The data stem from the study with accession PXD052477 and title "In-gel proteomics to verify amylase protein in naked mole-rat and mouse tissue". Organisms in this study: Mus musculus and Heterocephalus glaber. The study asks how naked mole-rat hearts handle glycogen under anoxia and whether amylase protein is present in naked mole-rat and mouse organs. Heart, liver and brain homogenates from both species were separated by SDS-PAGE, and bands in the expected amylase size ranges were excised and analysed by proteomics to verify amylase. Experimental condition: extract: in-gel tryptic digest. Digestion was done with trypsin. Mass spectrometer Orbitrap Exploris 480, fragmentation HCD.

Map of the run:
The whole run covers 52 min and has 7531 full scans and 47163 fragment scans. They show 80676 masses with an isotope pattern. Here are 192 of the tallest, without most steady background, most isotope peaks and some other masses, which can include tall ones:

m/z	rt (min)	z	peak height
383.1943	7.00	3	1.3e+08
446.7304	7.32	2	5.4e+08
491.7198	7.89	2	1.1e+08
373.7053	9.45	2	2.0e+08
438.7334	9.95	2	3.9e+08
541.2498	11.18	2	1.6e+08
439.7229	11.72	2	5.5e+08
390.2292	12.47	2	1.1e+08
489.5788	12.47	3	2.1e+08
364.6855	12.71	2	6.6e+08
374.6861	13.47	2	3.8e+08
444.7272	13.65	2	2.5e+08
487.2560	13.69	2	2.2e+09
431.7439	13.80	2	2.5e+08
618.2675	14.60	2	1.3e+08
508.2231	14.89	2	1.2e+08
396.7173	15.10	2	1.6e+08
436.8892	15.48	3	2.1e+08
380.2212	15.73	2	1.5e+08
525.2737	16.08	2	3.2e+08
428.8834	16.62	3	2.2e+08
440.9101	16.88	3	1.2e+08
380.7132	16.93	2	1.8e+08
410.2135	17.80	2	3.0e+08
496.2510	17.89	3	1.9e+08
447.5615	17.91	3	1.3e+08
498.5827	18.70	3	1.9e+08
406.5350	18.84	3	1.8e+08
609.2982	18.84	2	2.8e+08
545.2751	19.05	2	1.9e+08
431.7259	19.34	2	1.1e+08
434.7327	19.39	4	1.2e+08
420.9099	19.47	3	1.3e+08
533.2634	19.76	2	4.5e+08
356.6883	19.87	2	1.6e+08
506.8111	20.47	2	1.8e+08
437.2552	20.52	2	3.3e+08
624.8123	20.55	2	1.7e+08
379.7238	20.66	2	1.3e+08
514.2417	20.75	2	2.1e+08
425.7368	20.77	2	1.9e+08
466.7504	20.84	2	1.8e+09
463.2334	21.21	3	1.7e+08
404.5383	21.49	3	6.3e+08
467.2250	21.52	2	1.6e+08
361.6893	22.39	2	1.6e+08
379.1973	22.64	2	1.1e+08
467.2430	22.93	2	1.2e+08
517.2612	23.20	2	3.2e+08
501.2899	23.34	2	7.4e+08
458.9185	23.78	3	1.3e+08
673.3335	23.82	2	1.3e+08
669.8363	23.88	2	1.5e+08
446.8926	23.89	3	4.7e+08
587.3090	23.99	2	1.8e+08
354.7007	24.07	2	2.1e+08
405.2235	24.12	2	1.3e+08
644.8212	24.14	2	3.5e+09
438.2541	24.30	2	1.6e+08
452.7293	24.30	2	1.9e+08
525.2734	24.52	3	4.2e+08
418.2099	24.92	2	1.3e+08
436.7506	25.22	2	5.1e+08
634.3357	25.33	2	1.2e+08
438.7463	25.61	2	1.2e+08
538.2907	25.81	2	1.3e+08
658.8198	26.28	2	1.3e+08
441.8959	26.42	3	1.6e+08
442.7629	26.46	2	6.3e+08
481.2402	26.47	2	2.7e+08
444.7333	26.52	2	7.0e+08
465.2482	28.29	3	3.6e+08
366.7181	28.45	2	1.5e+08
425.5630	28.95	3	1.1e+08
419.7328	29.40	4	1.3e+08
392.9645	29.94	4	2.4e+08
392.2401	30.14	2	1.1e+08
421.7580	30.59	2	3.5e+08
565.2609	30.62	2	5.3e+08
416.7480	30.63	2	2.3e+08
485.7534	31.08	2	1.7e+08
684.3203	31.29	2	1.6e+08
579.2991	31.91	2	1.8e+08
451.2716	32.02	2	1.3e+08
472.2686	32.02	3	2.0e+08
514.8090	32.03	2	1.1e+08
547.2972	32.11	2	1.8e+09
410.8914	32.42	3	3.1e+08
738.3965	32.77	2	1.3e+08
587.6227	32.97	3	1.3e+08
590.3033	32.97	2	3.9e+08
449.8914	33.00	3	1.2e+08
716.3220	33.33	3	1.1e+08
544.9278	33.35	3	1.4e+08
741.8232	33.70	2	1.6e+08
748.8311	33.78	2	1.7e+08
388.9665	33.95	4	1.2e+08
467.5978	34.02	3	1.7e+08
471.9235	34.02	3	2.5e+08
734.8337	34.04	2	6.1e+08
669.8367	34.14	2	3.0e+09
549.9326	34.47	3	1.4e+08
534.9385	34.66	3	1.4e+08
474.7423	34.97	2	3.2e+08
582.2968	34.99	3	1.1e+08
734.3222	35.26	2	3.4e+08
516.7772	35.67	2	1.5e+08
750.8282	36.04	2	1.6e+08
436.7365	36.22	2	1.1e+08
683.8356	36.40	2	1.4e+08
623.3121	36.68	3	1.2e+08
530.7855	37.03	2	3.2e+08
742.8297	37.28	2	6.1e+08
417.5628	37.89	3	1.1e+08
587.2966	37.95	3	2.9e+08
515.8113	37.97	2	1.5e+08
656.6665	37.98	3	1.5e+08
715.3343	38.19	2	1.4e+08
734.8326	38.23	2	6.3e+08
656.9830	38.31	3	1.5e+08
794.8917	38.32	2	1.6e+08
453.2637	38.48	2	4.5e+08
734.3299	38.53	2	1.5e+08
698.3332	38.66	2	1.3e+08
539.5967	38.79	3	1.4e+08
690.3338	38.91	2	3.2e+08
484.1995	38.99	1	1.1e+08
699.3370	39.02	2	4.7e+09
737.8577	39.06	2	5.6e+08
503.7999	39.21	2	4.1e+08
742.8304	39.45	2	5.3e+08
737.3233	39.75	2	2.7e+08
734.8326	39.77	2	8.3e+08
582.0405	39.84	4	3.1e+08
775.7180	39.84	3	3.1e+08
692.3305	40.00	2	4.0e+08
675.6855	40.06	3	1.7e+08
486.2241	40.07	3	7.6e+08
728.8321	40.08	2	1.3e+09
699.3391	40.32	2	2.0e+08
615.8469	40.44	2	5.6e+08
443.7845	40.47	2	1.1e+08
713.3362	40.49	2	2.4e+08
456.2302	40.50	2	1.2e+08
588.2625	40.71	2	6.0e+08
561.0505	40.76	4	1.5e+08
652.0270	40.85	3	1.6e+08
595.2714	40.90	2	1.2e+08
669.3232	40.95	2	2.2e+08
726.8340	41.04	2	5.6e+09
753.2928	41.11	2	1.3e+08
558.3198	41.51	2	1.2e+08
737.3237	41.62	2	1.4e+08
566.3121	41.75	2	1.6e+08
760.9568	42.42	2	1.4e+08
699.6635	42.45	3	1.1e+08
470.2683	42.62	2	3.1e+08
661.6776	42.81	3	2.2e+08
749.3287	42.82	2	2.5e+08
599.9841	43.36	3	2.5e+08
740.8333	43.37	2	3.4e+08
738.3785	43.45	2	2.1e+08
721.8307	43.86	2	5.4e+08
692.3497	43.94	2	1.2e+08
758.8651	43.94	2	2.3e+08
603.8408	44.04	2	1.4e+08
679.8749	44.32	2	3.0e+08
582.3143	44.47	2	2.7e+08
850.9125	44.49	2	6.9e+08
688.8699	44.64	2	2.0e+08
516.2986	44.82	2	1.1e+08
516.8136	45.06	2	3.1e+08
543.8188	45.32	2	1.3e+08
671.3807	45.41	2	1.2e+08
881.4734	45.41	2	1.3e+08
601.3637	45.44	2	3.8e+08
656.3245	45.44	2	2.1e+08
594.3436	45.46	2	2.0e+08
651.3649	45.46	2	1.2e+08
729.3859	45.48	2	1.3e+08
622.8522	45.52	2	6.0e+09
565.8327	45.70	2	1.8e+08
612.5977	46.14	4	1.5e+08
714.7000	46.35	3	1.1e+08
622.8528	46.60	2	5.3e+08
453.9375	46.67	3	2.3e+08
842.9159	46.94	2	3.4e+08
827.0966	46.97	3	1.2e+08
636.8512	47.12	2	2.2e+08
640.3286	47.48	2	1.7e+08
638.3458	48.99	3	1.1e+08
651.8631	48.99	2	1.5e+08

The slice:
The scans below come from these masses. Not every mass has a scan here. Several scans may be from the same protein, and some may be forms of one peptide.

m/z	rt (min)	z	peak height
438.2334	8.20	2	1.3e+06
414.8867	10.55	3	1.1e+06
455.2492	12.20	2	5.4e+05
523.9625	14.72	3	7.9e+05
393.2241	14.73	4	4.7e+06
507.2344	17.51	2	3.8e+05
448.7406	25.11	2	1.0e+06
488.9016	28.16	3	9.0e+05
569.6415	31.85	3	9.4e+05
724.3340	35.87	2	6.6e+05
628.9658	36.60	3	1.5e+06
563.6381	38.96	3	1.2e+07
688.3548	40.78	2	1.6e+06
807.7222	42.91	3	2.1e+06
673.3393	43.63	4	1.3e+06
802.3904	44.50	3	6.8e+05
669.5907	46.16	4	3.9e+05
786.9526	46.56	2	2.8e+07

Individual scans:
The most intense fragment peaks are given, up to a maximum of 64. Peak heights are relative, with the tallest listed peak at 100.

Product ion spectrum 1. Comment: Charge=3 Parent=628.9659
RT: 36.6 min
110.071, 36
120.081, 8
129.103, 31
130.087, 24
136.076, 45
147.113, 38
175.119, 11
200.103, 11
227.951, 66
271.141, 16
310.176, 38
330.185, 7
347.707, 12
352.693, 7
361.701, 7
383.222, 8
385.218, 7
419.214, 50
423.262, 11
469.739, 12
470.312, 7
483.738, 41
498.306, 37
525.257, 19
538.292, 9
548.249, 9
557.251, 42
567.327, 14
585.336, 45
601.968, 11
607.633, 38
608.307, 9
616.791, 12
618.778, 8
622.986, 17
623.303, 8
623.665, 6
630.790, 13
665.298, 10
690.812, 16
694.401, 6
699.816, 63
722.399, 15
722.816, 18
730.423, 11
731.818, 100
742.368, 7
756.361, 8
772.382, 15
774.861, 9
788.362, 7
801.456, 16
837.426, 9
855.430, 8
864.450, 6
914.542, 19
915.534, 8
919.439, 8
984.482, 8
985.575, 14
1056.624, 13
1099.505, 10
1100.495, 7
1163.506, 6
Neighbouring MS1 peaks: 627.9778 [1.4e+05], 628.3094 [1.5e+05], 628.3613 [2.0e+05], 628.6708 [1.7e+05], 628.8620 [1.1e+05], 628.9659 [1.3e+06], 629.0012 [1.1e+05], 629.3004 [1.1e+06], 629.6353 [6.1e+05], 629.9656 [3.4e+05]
What it could be: {"RDLISHDEM[Oxidation]FSDIYK": "high, 99%"}
From: Translationally-controlled tumor protein (Tpt1, E3VX80, Heterocephalus glaber)
Marked peaks:
m/z 731.818: b12 2+
m/z 419.214: b7 2+
m/z 136.076: imm. Y
m/z 585.336: b5
m/z 557.251: b9 2+
m/z 483.738: b8 2+
m/z 607.633: p-CH4SO 3+
m/z 310.176: y2
m/z 147.113: y1
m/z 498.306: b4
m/z 110.071: imm. H
m/z 129.103: y1-H2O
m/z 130.087: y1-NH3
m/z 722.816: b12-H2O 2+
m/z 722.399: b6
m/z 772.382: y6
m/z 567.327: b5-H2O
m/z 630.790: b10 2+
m/z 423.262: y3
m/z 665.298: b11-H2O 2+
m/z 1099.505: y9-CH4SO
m/z 837.426: b7
m/z 538.292: y4
m/z 548.249: b9-H2O 2+
m/z 855.430: y7-CH4SO
m/z 120.081: imm. F
m/z 919.439: y7
m/z 352.693: b6-H2O 2+
m/z 385.218: b3
m/z 788.362: b13 2+
m/z 470.312: a4
m/z 361.701: b6 2+
m/z 694.401: a6
m/z 1163.506: y9

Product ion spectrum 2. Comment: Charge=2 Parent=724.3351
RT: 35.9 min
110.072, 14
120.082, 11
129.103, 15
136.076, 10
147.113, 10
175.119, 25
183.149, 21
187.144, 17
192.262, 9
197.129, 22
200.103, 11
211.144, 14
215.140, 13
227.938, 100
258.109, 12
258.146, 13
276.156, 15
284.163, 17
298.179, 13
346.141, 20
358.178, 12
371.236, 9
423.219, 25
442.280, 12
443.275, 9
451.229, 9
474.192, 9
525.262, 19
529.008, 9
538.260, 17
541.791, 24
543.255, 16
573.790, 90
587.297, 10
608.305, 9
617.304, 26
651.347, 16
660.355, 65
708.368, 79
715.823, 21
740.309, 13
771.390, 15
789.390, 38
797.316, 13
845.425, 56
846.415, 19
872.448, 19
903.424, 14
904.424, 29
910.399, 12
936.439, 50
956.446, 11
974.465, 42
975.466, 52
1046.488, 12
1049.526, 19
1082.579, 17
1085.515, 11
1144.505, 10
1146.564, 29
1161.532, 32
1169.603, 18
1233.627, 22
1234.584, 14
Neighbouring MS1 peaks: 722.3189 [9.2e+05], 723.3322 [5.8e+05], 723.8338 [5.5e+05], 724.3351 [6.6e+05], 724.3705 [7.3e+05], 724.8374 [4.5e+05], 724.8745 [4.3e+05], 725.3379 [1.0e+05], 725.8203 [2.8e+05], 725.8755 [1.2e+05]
What it could be: {"[Gln->pyro-Glu]-QYAQEHGLSFER": "high, 99%"}
From: Phosphomevalonate kinase (Pmvk, G5BDD7, Heterocephalus glaber)
Marked peaks:
m/z 708.368: y6
m/z 845.425: y7
m/z 975.466: y8 isotope
m/z 974.465: y8
m/z 175.119: y1
m/z 423.219: y7 2+
m/z 715.823: p-NH3 2+
m/z 346.141: b3
m/z 538.260: y4
m/z 651.347: y5
m/z 543.255: y9-NH3 2+
m/z 110.072: imm. H
m/z 740.309: b6
m/z 258.146: int(GLS)
m/z 797.316: b7
m/z 910.399: b8
m/z 956.446: y8-H2O
m/z 120.082: imm. F
m/z 1085.515: y9-NH3
m/z 587.297: y10 2+
m/z 1144.505: b10
m/z 136.076: imm. Y
m/z 474.192: b4
m/z 451.229: y3

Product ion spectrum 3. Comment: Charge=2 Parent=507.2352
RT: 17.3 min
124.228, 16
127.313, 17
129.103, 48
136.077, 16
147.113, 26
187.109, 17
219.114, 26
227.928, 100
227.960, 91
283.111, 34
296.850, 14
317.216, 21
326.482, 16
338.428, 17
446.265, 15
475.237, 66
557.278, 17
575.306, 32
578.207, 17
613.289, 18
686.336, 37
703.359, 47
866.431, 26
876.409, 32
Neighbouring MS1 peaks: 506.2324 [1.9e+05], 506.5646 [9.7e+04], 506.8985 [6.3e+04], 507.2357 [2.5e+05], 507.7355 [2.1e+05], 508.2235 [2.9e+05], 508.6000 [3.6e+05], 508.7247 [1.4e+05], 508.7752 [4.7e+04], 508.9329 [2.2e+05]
What it could be: {"M[Oxidation]YQEEGLK": "high, 99%"}
From: Solute carrier family 25 member 3 (Slc25a3, A0AAX6P750, Heterocephalus glaber)
Marked peaks:
m/z 475.237: p-CH4SO 2+
m/z 129.103: y1-H2O
m/z 703.359: y6
m/z 686.336: y6-NH3
m/z 283.111: a2
m/z 575.306: y5
m/z 866.431: y7
m/z 147.113: y1
m/z 317.216: y3
m/z 136.077: imm. Y
m/z 446.265: y4

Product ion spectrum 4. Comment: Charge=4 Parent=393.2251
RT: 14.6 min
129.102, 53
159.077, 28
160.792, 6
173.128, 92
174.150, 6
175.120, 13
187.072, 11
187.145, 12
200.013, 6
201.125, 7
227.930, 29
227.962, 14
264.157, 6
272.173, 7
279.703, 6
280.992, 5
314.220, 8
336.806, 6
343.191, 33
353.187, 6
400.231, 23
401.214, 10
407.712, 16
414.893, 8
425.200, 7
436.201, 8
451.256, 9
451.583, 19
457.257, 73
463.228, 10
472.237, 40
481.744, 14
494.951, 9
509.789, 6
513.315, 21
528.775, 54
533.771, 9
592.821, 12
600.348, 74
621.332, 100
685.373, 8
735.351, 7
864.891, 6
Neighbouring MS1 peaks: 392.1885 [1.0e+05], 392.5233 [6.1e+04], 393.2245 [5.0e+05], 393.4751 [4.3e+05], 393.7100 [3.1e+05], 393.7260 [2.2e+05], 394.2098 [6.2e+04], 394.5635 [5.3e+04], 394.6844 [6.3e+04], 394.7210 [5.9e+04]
What it could be: {"SIKGKLEEQRPER": "high, 99%"}
From: Translationally-controlled tumor protein (Tpt1, E3VX80, Heterocephalus glaber)
Marked peaks:
m/z 621.332: y10 2+
m/z 173.128: a2
m/z 457.257: y11 3+
m/z 528.775: y8 2+
m/z 472.237: y7 2+
m/z 343.191: y5 2+
m/z 407.712: y6 2+
m/z 175.120: y1
m/z 592.821: y9 2+
m/z 401.214: y3
m/z 463.228: y7-H2O 2+
m/z 494.951: y12 3+
m/z 685.373: y5
m/z 314.220: int(KGK)
m/z 201.125: b2

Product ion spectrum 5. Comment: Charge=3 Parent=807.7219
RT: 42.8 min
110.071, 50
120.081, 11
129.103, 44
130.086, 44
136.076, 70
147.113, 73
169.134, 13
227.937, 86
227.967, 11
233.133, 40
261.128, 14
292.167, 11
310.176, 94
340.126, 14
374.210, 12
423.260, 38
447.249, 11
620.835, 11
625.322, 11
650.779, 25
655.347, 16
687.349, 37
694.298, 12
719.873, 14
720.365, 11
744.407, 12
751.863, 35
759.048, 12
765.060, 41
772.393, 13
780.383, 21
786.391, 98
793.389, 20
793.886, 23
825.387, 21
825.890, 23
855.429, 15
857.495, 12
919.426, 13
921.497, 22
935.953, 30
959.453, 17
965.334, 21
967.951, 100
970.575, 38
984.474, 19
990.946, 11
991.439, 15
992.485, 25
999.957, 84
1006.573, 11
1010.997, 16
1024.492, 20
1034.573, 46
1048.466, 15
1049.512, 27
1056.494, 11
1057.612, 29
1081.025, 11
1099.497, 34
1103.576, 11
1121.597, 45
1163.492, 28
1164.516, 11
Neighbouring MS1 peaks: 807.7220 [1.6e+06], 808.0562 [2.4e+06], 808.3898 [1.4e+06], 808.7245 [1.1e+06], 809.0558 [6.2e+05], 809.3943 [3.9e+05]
Relative to scan 1, this peptide measures about 536.27 Da heavier. The peaks in common include scan 1's y1, y2, y3, y6, y7 and y9. Shifted by that mass, divided by the ion's charge: scan 1's b3 to 921.497 (b7 here), b4 to 1034.573 (b8 here), b5 to 1121.597 (b9 here), b7 2+ to 687.349 (b11 2+ here), b8 2+ to 751.863 (b12 2+ here).
What it could be: {"M[Oxidation]IIYRDLISHDEM[Oxidation]FSDIYK": "high, 99%"}
From: Translationally-controlled tumor protein (Tpt1, E3VX80, Heterocephalus glaber)
Marked peaks:
m/z 786.391: p-CH4SO 3+
m/z 310.176: y2
m/z 999.957: b16 2+
m/z 147.113: y1
m/z 136.076: imm. Y
m/z 110.071: imm. H
m/z 1034.573: b8
m/z 1121.597: b9
m/z 130.086: y1-NH3
m/z 129.103: y1-H2O
m/z 233.133: a2
m/z 423.260: y3
m/z 970.575: b8-CH4SO
m/z 687.349: b11 2+
m/z 751.863: b12 2+
m/z 1099.497: y9-CH4SO
m/z 1057.612: b9-CH4SO
m/z 1163.492: y9
m/z 650.779: y10 2+
m/z 825.890: b13 2+ isotope
m/z 921.497: b7
m/z 825.387: b13 2+
m/z 984.474: y8-CH4SO
m/z 991.439: b16-NH3 2+
m/z 855.429: y7-CH4SO
m/z 1048.466: y8
m/z 340.126: int(SHD)
m/z 261.128: b2
m/z 772.393: y6
m/z 919.426: y7
m/z 744.407: b6-CH4SO
m/z 694.298: y11 2+
m/z 857.495: b7-CH4SO
m/z 374.210: b3
m/z 625.322: y5
m/z 990.946: b16-H2O 2+
m/z 292.167: y2-H2O
m/z 620.835: b10-H2O 2+
m/z 1081.025: y17 2+
m/z 1006.573: a8
m/z 1056.494: b17 2+
m/z 120.081: imm. F

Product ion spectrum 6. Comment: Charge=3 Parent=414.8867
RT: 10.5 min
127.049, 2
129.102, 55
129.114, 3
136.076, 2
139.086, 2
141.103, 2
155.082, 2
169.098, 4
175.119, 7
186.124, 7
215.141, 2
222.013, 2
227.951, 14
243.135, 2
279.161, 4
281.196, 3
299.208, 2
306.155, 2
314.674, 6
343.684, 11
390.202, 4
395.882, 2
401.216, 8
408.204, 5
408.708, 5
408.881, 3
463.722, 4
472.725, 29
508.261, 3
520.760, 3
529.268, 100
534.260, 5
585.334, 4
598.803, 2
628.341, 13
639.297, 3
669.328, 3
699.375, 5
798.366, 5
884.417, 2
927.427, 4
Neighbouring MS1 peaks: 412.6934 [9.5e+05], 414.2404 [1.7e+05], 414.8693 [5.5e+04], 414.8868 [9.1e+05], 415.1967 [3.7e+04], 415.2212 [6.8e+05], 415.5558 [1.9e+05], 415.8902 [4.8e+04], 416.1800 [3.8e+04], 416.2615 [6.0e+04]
What it could be: {"GKLEEQ[Deamidated]RPER": "high, 99%"}
From: Translationally-controlled tumor protein (Tpt1, E3VX80, Heterocephalus glaber)
Marked peaks:
m/z 529.268: y8 2+
m/z 472.725: y7 2+
m/z 343.684: y5 2+
m/z 401.216: y3
m/z 175.119: y1
m/z 186.124: b2
m/z 408.708: y6 2+ isotope
m/z 408.204: y6 2+
m/z 463.722: y7-H2O 2+
m/z 279.161: y4 2+
m/z 169.098: b2-NH3
m/z 281.196: b3-H2O
m/z 408.881: p-H2O 3+
m/z 669.328: y5-NH3
m/z 129.114: imm. R
m/z 395.882: y9 3+
m/z 243.135: int(LE)
m/z 215.141: int(LE-CO)
m/z 141.103: b3-H2O 2+
m/z 299.208: b3

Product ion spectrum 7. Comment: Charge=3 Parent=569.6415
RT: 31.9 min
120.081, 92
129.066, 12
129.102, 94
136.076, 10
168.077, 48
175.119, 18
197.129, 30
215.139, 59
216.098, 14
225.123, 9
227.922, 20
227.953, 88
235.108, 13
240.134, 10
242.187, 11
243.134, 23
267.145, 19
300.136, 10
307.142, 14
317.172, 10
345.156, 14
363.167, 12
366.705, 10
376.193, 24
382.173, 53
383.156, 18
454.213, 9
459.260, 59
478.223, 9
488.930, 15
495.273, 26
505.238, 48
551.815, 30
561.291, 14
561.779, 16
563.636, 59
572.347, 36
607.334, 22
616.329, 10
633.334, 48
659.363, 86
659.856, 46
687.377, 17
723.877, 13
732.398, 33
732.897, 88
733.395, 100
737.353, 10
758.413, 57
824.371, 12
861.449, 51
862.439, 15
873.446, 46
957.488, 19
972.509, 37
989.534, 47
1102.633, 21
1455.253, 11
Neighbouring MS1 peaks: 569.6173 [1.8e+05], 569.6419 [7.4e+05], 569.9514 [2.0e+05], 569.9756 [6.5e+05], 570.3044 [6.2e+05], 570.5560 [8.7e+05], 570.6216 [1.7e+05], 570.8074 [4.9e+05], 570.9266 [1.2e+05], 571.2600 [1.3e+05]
What it could be: {"Q[Deamidated]LFSQIKEVKENSR": "fairly high, 90%", "QLFSQ[Deamidated]IKEVKENSR": "very low, 5%"}
Localization is not certain.
From: Methyltransferase-like protein 7B (METTL7B, A0A0P6JT50, Heterocephalus glaber)
Marked peaks (first sequence):
m/z 733.395: y12 2+ isotope
m/z 120.081: imm. F
m/z 732.897: y12 2+
m/z 659.363: y11 2+
m/z 215.139: a2
m/z 563.636: p-H2O 3+
m/z 861.449: y7
m/z 633.334: y5
m/z 505.238: y4
m/z 989.534: y8
m/z 972.509: y8-NH3
m/z 732.398: y6
m/z 551.815: y9 2+
m/z 495.273: y8 2+
m/z 376.193: y3
m/z 243.134: b2
m/z 607.334: y10-NH3 2+
m/z 1102.633: y9
m/z 175.119: y1
m/z 488.930: y12 3+
m/z 345.156: int(FSQ-H2O)
m/z 216.098: int(SQ)
m/z 723.877: y12-H2O 2+
m/z 235.108: int(FS)
m/z 363.167: int(FSQ)
m/z 242.187: int(IK)
m/z 366.705: y6 2+
m/z 317.172: y5 2+
m/z 225.123: b2-H2O

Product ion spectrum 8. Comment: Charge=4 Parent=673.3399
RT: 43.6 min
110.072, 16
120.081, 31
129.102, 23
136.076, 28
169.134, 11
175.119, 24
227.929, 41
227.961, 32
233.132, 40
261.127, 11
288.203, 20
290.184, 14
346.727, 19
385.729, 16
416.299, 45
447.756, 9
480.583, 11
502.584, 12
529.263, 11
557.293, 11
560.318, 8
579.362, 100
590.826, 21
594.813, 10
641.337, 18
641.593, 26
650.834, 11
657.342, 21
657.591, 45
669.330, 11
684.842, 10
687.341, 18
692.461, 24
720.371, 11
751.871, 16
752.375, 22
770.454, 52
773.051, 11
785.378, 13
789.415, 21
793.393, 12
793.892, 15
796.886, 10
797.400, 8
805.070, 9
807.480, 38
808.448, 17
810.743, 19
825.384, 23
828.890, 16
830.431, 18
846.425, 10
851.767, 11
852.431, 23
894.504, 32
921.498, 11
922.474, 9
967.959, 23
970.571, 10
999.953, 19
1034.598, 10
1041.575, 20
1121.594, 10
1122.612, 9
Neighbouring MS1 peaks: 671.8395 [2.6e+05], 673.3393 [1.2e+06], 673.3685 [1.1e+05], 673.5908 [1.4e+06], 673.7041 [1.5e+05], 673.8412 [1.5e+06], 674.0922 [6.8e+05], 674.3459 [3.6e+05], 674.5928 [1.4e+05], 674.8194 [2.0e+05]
Relative to scan 5, the neutral mass is about 269.19 Da heavier. Shared peaks include scan 5's b2, b7, b9, b11 2+, b12 2+, b13 2+ and b16 2+. Moved by the same mass, divided by the ion's charge: that scan's y1 to 416.299 (y3 here), y2 to 579.362 (y4 here), y5 to 894.504 (y7 here), y6 to 1041.575 (y8 here), y10 2+ to 785.378 (y12 2+ here).
What it could be: {"M[Oxidation]IIYRDLISHDEM[Oxidation]FSDIYKIR": "high, 99%"}
From: Translationally-controlled tumor protein (Tpt1, E3VX80, Heterocephalus glaber)
Marked peaks:
m/z 579.362: y4
m/z 416.299: y3
m/z 657.591: p-CH4SO 4+ isotope
m/z 233.132: a2
m/z 807.480: y6
m/z 894.504: y7
m/z 120.081: imm. F
m/z 136.076: imm. Y
m/z 175.119: y1
m/z 825.384: b13 2+
m/z 752.375: b12 2+ isotope
m/z 657.342: p-CH4SO 4+
m/z 288.203: y2
m/z 1041.575: y8
m/z 999.953: b16 2+
m/z 810.743: y19 3+
m/z 346.727: y5 2+
m/z 687.341: b11 2+
m/z 828.890: y13 2+
m/z 110.072: imm. H
m/z 751.871: b12 2+
m/z 290.184: y4 2+
m/z 785.378: y12 2+
m/z 261.127: b2
m/z 921.498: b7
m/z 773.051: y18 3+
m/z 1121.594: b9
m/z 594.813: y9 2+
m/z 970.571: b8-CH4SO
m/z 796.886: y13-CH4SO 2+
m/z 447.756: y7 2+

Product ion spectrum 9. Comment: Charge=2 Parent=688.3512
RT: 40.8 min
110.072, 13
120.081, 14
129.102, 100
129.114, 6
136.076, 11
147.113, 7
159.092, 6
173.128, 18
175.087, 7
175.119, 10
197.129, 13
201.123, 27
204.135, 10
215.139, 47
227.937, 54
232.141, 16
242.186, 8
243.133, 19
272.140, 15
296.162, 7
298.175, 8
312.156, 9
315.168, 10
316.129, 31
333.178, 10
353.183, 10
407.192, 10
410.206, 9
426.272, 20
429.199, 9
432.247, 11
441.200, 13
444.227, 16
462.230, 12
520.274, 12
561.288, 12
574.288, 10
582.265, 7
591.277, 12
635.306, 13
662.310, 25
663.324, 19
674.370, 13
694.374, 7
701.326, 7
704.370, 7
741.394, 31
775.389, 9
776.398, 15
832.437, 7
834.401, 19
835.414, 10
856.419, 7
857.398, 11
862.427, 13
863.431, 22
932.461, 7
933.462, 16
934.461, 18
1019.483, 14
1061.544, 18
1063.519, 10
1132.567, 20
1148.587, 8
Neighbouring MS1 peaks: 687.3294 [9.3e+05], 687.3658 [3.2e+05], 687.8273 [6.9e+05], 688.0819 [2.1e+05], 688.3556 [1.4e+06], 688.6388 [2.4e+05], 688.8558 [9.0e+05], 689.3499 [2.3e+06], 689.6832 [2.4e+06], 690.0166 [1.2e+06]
What it could be: {"EIAGGLC[Carbamidomethyl]LEVEGK via the M+1 peak": "high, 99%"}
From: Translationally-controlled tumor protein (Tpt1, E3VX80, Heterocephalus glaber)
Marked peaks:
m/z 129.102: y1-H2O
m/z 215.139: a2
m/z 1132.567: y11
m/z 834.401: y7
m/z 243.133: b2
m/z 1061.544: y10
m/z 444.227: int(GLC[Carbamidomethyl]L)
m/z 674.370: y6
m/z 561.288: y5
m/z 432.247: y4
m/z 333.178: y3
m/z 315.168: y3-H2O
m/z 204.135: y2
m/z 353.183: b4-H2O
m/z 410.206: b5-H2O
m/z 147.113: y1
m/z 296.162: b3-H2O
m/z 701.326: b7

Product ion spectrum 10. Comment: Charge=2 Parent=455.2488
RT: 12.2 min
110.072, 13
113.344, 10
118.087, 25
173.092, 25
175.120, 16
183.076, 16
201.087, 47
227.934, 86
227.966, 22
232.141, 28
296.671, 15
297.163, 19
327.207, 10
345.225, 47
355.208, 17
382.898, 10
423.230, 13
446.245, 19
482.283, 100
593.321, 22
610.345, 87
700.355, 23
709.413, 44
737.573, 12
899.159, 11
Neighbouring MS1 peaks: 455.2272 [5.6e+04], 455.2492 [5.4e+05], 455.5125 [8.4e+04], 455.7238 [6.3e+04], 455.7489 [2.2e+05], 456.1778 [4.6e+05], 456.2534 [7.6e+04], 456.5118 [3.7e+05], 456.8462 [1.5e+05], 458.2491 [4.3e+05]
What it could be: {"EAVQHIGR": "high, 99%"}
From: Eukaryotic translation initiation factor 4E (LOC101713453, A0AAX6PBV8, Heterocephalus glaber)
Marked peaks:
m/z 482.283: y4
m/z 610.345: y5
m/z 345.225: y3
m/z 201.087: b2
m/z 709.413: y6
m/z 232.141: y2
m/z 173.092: a2
m/z 593.321: y5-NH3
m/z 446.245: p-H2O 2+
m/z 297.163: y5-NH3 2+
m/z 355.208: y6 2+
m/z 183.076: b2-H2O
m/z 175.120: y1
m/z 110.072: imm. H

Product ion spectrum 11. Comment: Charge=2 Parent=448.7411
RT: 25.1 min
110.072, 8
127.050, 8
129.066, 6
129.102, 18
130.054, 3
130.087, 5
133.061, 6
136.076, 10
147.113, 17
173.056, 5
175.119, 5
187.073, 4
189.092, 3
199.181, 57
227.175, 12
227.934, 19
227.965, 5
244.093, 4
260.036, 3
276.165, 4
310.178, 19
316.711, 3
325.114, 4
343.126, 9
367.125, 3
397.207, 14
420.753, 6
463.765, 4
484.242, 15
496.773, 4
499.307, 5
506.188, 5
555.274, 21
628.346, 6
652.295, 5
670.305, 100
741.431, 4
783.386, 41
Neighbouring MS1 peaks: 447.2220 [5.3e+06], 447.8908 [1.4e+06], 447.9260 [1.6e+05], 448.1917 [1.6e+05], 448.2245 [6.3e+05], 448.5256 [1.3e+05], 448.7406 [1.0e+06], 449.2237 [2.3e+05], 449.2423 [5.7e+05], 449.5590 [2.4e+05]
What it could be: {"LLDASSYK": "high, 99%"}
From: Phosphomevalonate kinase (Pmvk, G5BDD7, Heterocephalus glaber)
Marked peaks:
m/z 670.305: y6
m/z 199.181: a2
m/z 783.386: y7
m/z 555.274: y5
m/z 310.178: y2
m/z 129.102: y1-H2O
m/z 147.113: y1
m/z 484.242: y4
m/z 397.207: y3
m/z 227.175: b2
m/z 136.076: imm. Y
m/z 130.087: y1-NH3
m/z 652.295: y6-H2O
m/z 187.073: int(DA)

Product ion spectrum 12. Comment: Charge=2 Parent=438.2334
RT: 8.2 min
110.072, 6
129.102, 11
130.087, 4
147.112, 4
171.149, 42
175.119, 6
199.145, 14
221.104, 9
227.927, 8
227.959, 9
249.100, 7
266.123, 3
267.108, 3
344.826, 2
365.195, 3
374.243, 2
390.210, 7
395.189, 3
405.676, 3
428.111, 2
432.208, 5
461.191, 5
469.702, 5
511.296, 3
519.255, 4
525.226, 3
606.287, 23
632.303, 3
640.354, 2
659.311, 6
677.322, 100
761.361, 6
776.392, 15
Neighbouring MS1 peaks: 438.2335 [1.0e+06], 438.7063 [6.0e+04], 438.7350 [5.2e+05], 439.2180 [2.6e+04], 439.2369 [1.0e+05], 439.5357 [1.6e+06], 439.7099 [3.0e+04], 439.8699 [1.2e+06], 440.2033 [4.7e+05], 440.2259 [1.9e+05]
What it could be: {"VVASEQSR": "high, 99%"}
From: Phosphomevalonate kinase (Pmvk, G5BDD7, Heterocephalus glaber)
Marked peaks:
m/z 677.322: y6
m/z 171.149: a2
m/z 606.287: y5
m/z 776.392: y7
m/z 199.145: b2
m/z 390.210: y3
m/z 175.119: y1
m/z 659.311: y6-H2O
m/z 519.255: y4

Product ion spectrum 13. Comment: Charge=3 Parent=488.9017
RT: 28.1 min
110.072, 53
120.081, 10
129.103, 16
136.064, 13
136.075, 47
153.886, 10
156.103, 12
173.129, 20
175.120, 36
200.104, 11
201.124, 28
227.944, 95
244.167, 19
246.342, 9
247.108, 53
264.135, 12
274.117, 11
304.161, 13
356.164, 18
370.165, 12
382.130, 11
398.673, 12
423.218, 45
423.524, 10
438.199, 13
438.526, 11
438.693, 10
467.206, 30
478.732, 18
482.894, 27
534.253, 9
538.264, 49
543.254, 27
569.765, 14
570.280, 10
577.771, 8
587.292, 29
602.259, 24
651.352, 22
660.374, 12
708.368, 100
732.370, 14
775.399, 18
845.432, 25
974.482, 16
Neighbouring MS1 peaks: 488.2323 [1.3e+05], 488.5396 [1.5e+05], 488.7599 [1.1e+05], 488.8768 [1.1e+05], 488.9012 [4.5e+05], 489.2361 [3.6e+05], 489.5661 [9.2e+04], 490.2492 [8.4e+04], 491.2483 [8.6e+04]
Compared with scan 2, this peptide measures about 17.03 Da heavier. Recurring here: scan 2's y1, y4, y5, y6, y7, y7 2+, y8 and y10 2+.
What it could be: {"QYAQEHGLSFER": "high, 99%"}
From: Phosphomevalonate kinase (Pmvk, G5BDD7, Heterocephalus glaber)
Marked peaks:
m/z 708.368: y6
m/z 110.072: imm. H
m/z 538.264: y4
m/z 136.075: imm. Y
m/z 423.218: y7 2+
m/z 175.120: y1
m/z 587.292: y10 2+
m/z 201.124: int(LS)
m/z 543.254: y9-NH3 2+
m/z 482.894: p-H2O 3+
m/z 845.432: y7
m/z 602.259: b5-H2O
m/z 651.352: y5
m/z 173.129: int(LS-CO)
m/z 478.732: y8-H2O 2+
m/z 974.482: y8
m/z 304.161: y2
m/z 398.673: b7-H2O 2+
m/z 264.135: a2
m/z 370.165: b6-H2O 2+
m/z 200.104: int(AQ)
m/z 274.117: b2-H2O
m/z 120.081: imm. F

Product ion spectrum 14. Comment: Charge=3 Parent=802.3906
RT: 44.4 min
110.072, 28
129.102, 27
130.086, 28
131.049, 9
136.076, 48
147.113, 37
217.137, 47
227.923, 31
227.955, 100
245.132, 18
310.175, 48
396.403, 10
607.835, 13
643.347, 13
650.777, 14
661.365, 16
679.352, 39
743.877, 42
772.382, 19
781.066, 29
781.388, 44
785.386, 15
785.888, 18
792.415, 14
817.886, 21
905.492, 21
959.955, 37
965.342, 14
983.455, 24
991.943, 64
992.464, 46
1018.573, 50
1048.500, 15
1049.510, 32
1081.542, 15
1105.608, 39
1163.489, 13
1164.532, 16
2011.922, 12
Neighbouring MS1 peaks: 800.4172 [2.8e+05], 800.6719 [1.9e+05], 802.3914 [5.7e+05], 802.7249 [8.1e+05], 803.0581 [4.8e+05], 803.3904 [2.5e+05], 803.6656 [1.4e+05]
Compared with scan 5, the neutral mass is about 15.99 Da lighter. The peaks in common include scan 5's y1, y2, y6, y9 and y10 2+. Moved by the same mass, divided by the ion's charge: scan 5's b2 to 245.132, b7 to 905.492, b8 to 1018.573, b9 to 1105.608, b11 2+ to 679.352.
What it could be: {"MIIYRDLISHDEM[Oxidation]FSDIYK": "high, 99%"}
From: Translationally-controlled tumor protein (Tpt1, E3VX80, Heterocephalus glaber)
Marked peaks:
m/z 991.943: b16 2+
m/z 1018.573: b8
m/z 136.076: imm. Y
m/z 310.175: y2
m/z 217.137: a2
m/z 743.877: b12 2+
m/z 1105.608: b9
m/z 679.352: b11 2+
m/z 147.113: y1
m/z 110.072: imm. H
m/z 130.086: y1-NH3
m/z 129.102: y1-H2O
m/z 983.455: b16-NH3 2+
m/z 905.492: b7
m/z 772.382: y6
m/z 245.132: b2
m/z 1048.500: b17 2+
m/z 792.415: b6
m/z 650.777: y10 2+
m/z 1163.489: y9

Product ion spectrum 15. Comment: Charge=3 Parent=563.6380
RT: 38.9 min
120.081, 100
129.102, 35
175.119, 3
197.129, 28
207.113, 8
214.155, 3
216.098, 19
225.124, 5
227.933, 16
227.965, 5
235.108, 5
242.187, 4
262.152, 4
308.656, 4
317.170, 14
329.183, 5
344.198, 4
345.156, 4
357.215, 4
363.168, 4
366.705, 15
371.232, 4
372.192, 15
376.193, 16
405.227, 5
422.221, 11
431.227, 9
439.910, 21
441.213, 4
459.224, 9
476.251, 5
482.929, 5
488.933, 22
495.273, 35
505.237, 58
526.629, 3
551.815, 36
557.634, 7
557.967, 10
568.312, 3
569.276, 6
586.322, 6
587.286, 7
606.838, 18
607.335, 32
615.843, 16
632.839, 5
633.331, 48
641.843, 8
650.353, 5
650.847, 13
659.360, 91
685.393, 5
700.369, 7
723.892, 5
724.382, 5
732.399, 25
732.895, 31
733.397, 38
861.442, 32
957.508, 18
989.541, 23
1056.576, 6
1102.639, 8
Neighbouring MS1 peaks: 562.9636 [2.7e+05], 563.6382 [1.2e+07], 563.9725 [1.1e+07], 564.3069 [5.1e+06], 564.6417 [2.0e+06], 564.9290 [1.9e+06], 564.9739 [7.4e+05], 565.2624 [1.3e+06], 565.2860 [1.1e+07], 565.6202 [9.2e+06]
Compared with scan 7, the neutral mass is about 18.01 Da lighter. The peaks in common include that scan's y6 2+, y7, y8, y8 2+, y9 2+, y11 2+, y12 2+ and y12 3+. Shifted by that mass: that scan's b2 to 225.124.
What it could be: {"[Gln->pyro-Glu]-QLFSQIKEVKENSR": "high, 99%"}
From: Methyltransferase-like protein 7B (METTL7B, A0A0P6JT50, Heterocephalus glaber)
Marked peaks:
m/z 120.081: imm. F
m/z 659.360: y11 2+
m/z 505.237: y4
m/z 633.331: y5
m/z 733.397: y12 2+ isotope
m/z 551.815: y9 2+
m/z 495.273: y8 2+
m/z 607.335: y10-NH3 2+
m/z 861.442: y7
m/z 732.895: y12 2+
m/z 197.129: a2
m/z 732.399: y6
m/z 989.541: y8
m/z 488.933: y12 3+
m/z 439.910: y11 3+
m/z 216.098: int(SQ)
m/z 957.508: b8
m/z 606.838: y10-H2O 2+
m/z 615.843: y10 2+
m/z 376.193: y3
m/z 366.705: y6 2+
m/z 372.192: b3
m/z 317.170: y5 2+
m/z 650.847: y11-NH3 2+
m/z 422.221: y7-H2O 2+
m/z 557.967: p-NH3 3+
m/z 459.224: b4
m/z 431.227: y7 2+
m/z 207.113: b2-H2O
m/z 700.369: b6
m/z 587.286: b5
m/z 557.634: p-H2O 3+
m/z 1056.576: b9
m/z 569.276: b5-H2O
m/z 225.124: b2
m/z 476.251: int(LFSQ)
m/z 724.382: y12-NH3 2+
m/z 650.353: y11-H2O 2+
m/z 329.183: int(SQI)
m/z 723.892: y12-H2O 2+
m/z 235.108: int(FS)
m/z 308.656: y5-NH3 2+
m/z 344.198: a3
m/z 363.168: int(FSQ)
m/z 441.213: b4-H2O
m/z 357.215: int(KEV)
m/z 242.187: int(IK)
m/z 262.152: y2
m/z 371.232: int(IKE)
m/z 345.156: int(FSQ-H2O)
m/z 175.119: y1
m/z 526.629: y13 3+

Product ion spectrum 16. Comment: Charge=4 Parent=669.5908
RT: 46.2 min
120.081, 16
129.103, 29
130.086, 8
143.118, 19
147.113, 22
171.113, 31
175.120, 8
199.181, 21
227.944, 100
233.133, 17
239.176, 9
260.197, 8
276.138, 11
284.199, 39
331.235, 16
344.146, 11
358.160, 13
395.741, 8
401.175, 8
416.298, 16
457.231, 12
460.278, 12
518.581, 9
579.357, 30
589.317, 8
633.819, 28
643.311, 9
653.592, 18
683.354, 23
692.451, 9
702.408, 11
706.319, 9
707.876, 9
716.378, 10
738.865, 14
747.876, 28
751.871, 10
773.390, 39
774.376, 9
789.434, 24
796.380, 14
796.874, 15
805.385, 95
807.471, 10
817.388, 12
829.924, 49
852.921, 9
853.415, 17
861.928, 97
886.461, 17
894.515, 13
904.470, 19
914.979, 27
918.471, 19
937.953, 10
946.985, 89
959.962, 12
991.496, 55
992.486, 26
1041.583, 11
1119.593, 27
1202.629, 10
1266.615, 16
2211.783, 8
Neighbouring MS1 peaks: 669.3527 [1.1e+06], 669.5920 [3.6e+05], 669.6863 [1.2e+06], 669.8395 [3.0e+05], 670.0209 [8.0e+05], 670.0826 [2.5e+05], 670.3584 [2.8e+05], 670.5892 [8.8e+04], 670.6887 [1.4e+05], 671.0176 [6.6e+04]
What it could be: {"M[Oxidation]IIYRDLISHDEMFSDIYKIR via the M+1 peak": "fairly high, 95%"}
From: Translationally-controlled tumor protein (Tpt1, E3VX80, Heterocephalus glaber)
Marked peaks:
m/z 991.496: y16 2+
m/z 579.357: y4
m/z 904.470: b7-NH3
m/z 233.133: a2
m/z 416.298: y3
m/z 120.081: imm. F
m/z 796.380: b19 3+
m/z 894.515: y7
m/z 817.388: b13 2+
m/z 1041.583: y8
m/z 751.871: b12 2+
m/z 807.471: y6
m/z 518.581: y12 3+
m/z 692.451: y5
m/z 175.120: y1

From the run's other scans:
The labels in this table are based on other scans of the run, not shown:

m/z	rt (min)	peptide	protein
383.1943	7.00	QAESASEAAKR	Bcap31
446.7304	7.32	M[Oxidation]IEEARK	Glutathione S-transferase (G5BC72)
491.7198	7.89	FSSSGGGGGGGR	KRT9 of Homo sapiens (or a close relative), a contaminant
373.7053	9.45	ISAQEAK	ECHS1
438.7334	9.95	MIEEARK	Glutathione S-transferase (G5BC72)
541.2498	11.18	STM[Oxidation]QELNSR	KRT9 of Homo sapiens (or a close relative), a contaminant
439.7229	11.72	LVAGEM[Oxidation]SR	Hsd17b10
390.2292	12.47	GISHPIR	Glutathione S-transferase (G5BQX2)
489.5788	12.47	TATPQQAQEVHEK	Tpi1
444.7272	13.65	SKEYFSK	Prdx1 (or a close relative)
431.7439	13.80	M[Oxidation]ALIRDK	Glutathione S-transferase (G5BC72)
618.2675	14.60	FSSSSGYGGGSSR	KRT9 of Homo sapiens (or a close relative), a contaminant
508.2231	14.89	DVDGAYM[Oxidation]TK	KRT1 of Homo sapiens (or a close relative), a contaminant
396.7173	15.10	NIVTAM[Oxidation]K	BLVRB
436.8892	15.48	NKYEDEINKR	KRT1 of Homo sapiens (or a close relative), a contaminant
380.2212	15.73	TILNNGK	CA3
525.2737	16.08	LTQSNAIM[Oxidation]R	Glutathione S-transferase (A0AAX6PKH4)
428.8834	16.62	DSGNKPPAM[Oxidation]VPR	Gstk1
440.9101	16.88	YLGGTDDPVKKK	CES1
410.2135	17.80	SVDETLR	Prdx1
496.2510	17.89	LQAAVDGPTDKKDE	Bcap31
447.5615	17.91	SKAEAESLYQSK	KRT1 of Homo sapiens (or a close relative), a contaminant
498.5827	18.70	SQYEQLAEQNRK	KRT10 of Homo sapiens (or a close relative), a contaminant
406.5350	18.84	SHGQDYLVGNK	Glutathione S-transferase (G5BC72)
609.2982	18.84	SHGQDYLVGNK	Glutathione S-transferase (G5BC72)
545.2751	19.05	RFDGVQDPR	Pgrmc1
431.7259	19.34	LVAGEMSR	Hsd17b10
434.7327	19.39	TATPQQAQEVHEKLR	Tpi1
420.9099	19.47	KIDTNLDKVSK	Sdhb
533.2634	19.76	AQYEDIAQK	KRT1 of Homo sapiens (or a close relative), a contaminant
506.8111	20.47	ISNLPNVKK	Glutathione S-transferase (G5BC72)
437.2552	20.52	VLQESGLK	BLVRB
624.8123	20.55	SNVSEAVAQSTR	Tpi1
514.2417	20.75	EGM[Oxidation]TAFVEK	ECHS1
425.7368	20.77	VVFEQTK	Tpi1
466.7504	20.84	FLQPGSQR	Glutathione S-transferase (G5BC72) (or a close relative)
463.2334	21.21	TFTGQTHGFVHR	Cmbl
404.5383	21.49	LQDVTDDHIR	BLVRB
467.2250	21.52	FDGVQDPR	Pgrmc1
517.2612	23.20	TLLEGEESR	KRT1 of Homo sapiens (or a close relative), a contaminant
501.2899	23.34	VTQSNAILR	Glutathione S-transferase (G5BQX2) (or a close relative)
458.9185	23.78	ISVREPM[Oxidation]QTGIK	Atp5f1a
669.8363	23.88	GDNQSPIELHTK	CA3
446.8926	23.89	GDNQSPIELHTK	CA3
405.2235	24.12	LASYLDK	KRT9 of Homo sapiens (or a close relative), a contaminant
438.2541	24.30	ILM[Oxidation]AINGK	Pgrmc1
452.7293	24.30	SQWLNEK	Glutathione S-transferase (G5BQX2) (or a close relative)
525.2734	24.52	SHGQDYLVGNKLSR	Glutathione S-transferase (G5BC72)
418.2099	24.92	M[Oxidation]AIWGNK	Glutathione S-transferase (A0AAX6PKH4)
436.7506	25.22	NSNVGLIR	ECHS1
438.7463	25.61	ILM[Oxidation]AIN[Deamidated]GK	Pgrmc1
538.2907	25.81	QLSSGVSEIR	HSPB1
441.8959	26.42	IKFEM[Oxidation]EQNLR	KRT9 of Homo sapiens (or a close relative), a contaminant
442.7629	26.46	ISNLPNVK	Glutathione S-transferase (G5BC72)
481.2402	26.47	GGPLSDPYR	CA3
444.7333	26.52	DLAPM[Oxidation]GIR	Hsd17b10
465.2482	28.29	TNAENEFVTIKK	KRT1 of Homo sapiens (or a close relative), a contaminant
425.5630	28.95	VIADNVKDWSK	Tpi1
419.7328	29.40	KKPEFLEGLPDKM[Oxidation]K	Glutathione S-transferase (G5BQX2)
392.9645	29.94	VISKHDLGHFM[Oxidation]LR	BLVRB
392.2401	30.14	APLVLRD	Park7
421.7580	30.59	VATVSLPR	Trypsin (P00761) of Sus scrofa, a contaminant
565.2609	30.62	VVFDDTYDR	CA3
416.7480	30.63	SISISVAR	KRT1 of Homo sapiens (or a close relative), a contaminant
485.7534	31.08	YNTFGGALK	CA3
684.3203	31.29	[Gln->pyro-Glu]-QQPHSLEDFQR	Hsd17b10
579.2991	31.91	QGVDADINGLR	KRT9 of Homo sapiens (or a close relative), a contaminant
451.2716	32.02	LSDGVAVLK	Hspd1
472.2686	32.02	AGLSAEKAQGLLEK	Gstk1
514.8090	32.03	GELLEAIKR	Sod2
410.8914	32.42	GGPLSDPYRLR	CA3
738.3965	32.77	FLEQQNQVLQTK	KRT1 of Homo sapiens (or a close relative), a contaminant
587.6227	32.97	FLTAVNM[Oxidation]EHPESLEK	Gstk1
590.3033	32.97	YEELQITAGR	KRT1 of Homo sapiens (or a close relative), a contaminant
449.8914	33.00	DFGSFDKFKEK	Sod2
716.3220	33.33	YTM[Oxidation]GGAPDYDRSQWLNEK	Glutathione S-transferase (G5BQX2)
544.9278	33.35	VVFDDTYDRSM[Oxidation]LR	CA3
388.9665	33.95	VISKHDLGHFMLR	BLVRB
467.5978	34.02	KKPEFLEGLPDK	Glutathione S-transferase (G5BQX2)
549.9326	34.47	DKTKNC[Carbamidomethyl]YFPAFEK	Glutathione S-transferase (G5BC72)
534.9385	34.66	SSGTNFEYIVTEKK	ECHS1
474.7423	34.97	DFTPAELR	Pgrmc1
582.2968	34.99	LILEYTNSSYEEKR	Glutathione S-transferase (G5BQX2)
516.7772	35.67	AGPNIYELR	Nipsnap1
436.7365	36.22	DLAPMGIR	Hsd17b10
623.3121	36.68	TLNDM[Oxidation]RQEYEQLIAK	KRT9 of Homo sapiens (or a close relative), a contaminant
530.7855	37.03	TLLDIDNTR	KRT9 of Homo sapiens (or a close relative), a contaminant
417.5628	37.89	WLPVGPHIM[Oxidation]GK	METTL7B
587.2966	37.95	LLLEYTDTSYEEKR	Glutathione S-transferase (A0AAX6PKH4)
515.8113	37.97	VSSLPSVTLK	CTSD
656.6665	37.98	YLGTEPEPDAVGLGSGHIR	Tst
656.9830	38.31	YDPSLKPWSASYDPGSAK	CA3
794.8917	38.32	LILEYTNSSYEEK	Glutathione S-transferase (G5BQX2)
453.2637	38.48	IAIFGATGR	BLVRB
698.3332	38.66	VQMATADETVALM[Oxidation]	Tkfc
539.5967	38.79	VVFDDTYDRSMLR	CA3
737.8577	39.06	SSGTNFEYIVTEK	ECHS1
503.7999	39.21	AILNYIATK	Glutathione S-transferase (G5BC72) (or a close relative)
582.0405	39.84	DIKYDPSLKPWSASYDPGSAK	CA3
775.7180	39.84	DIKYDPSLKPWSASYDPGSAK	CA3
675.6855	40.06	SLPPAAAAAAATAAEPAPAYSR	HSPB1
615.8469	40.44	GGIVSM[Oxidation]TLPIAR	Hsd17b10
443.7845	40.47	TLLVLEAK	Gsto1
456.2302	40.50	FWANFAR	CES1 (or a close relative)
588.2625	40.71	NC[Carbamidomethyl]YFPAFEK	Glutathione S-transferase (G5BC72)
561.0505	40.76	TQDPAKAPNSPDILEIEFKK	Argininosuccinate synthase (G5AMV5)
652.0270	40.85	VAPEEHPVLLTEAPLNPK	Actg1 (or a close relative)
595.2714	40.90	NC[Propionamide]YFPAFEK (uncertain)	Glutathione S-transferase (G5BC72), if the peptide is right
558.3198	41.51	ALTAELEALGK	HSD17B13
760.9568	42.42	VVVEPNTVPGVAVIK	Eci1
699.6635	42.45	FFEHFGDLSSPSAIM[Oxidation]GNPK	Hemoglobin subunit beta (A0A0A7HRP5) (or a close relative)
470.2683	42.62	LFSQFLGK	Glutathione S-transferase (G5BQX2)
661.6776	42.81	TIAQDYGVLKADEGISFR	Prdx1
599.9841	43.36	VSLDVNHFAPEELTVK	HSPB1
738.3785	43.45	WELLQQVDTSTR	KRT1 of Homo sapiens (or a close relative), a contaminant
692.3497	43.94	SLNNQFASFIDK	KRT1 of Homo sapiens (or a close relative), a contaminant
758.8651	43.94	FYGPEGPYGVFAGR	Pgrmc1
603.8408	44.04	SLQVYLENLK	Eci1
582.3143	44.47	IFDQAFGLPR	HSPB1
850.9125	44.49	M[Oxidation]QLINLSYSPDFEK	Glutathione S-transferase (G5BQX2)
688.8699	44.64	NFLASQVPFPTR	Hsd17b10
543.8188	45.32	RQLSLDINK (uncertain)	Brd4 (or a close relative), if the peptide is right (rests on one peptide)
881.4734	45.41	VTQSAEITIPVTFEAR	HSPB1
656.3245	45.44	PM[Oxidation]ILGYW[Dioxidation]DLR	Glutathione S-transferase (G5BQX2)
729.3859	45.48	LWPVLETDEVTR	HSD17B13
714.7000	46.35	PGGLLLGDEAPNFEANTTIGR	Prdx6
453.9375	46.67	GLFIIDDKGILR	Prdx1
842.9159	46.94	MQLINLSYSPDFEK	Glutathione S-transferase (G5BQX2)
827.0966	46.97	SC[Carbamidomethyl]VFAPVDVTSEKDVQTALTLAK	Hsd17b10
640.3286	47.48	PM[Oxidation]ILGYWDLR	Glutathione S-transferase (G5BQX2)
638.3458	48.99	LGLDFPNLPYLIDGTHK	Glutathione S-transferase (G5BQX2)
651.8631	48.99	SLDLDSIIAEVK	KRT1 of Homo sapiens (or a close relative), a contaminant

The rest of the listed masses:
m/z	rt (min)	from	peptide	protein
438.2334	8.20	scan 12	VVASEQSR	Pmvk
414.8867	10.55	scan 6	GKLEEQ[Deamidated]RPER	Tpt1
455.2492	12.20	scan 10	EAVQHIGR	Eukaryotic translation initiation factor 4E (A0AAX6PBV8)
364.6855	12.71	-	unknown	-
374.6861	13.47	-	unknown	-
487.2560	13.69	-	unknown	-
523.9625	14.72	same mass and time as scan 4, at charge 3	SIKGKLEEQRPER	Tpt1
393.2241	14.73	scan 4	SIKGKLEEQRPER	Tpt1
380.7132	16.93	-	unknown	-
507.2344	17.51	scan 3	M[Oxidation]YQEEGLK	Slc25a3
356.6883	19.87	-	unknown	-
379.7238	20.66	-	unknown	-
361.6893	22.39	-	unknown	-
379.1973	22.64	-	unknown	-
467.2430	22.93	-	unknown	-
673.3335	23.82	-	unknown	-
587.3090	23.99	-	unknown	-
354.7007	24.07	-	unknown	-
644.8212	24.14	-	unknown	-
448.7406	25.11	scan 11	LLDASSYK	Pmvk
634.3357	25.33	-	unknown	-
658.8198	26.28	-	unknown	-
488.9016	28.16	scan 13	QYAQEHGLSFER	Pmvk
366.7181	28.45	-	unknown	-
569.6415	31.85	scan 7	Q[Deamidated]LFSQIKEVKENSR (site uncertain)	METTL7B
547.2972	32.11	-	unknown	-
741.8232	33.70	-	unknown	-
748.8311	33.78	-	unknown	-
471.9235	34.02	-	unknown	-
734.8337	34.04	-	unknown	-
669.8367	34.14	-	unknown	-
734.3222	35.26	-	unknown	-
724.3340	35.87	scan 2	[Gln->pyro-Glu]-QYAQEHGLSFER	Pmvk
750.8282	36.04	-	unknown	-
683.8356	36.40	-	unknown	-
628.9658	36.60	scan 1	RDLISHDEM[Oxidation]FSDIYK	Tpt1
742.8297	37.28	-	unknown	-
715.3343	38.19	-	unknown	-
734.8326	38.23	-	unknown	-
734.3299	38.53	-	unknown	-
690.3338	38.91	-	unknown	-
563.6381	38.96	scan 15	[Gln->pyro-Glu]-QLFSQIKEVKENSR	METTL7B
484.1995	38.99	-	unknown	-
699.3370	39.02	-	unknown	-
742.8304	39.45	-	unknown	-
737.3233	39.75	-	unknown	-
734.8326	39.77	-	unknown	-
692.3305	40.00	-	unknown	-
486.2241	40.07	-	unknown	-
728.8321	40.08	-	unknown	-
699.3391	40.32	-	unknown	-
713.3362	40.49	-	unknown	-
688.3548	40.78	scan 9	EIAGGLC[Carbamidomethyl]LEVEGK via the M+1 peak	Tpt1
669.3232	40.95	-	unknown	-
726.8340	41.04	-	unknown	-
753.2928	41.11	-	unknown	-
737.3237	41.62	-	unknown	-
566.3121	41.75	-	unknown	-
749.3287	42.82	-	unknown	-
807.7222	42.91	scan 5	M[Oxidation]IIYRDLISHDEM[Oxidation]FSDIYK	Tpt1
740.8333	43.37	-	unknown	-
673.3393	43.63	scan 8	M[Oxidation]IIYRDLISHDEM[Oxidation]FSDIYKIR	Tpt1
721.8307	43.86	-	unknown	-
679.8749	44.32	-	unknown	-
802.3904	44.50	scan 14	MIIYRDLISHDEM[Oxidation]FSDIYK	Tpt1
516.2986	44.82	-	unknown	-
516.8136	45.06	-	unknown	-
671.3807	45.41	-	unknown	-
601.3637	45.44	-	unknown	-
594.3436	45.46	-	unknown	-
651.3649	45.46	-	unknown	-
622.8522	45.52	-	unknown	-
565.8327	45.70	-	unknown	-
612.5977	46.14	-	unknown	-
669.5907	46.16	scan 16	M[Oxidation]IIYRDLISHDEMFSDIYKIR via the M+1 peak	Tpt1
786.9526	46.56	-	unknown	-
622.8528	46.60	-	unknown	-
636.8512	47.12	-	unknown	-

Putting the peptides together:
- Scans 1, 4, 5, 6, 8, 9, 14 and 16: 6 peptides of Translationally-controlled tumor protein (Tpt1, E3VX80, Heterocephalus glaber). These scans cover residues 1-34 and 98-110 of its 172 residues.
- Scans 2, 11, 12 and 13: 3 peptides of Phosphomevalonate kinase (Pmvk, G5BDD7, Heterocephalus glaber). These scans cover residues 50-69 and 131-138 of its 192 residues.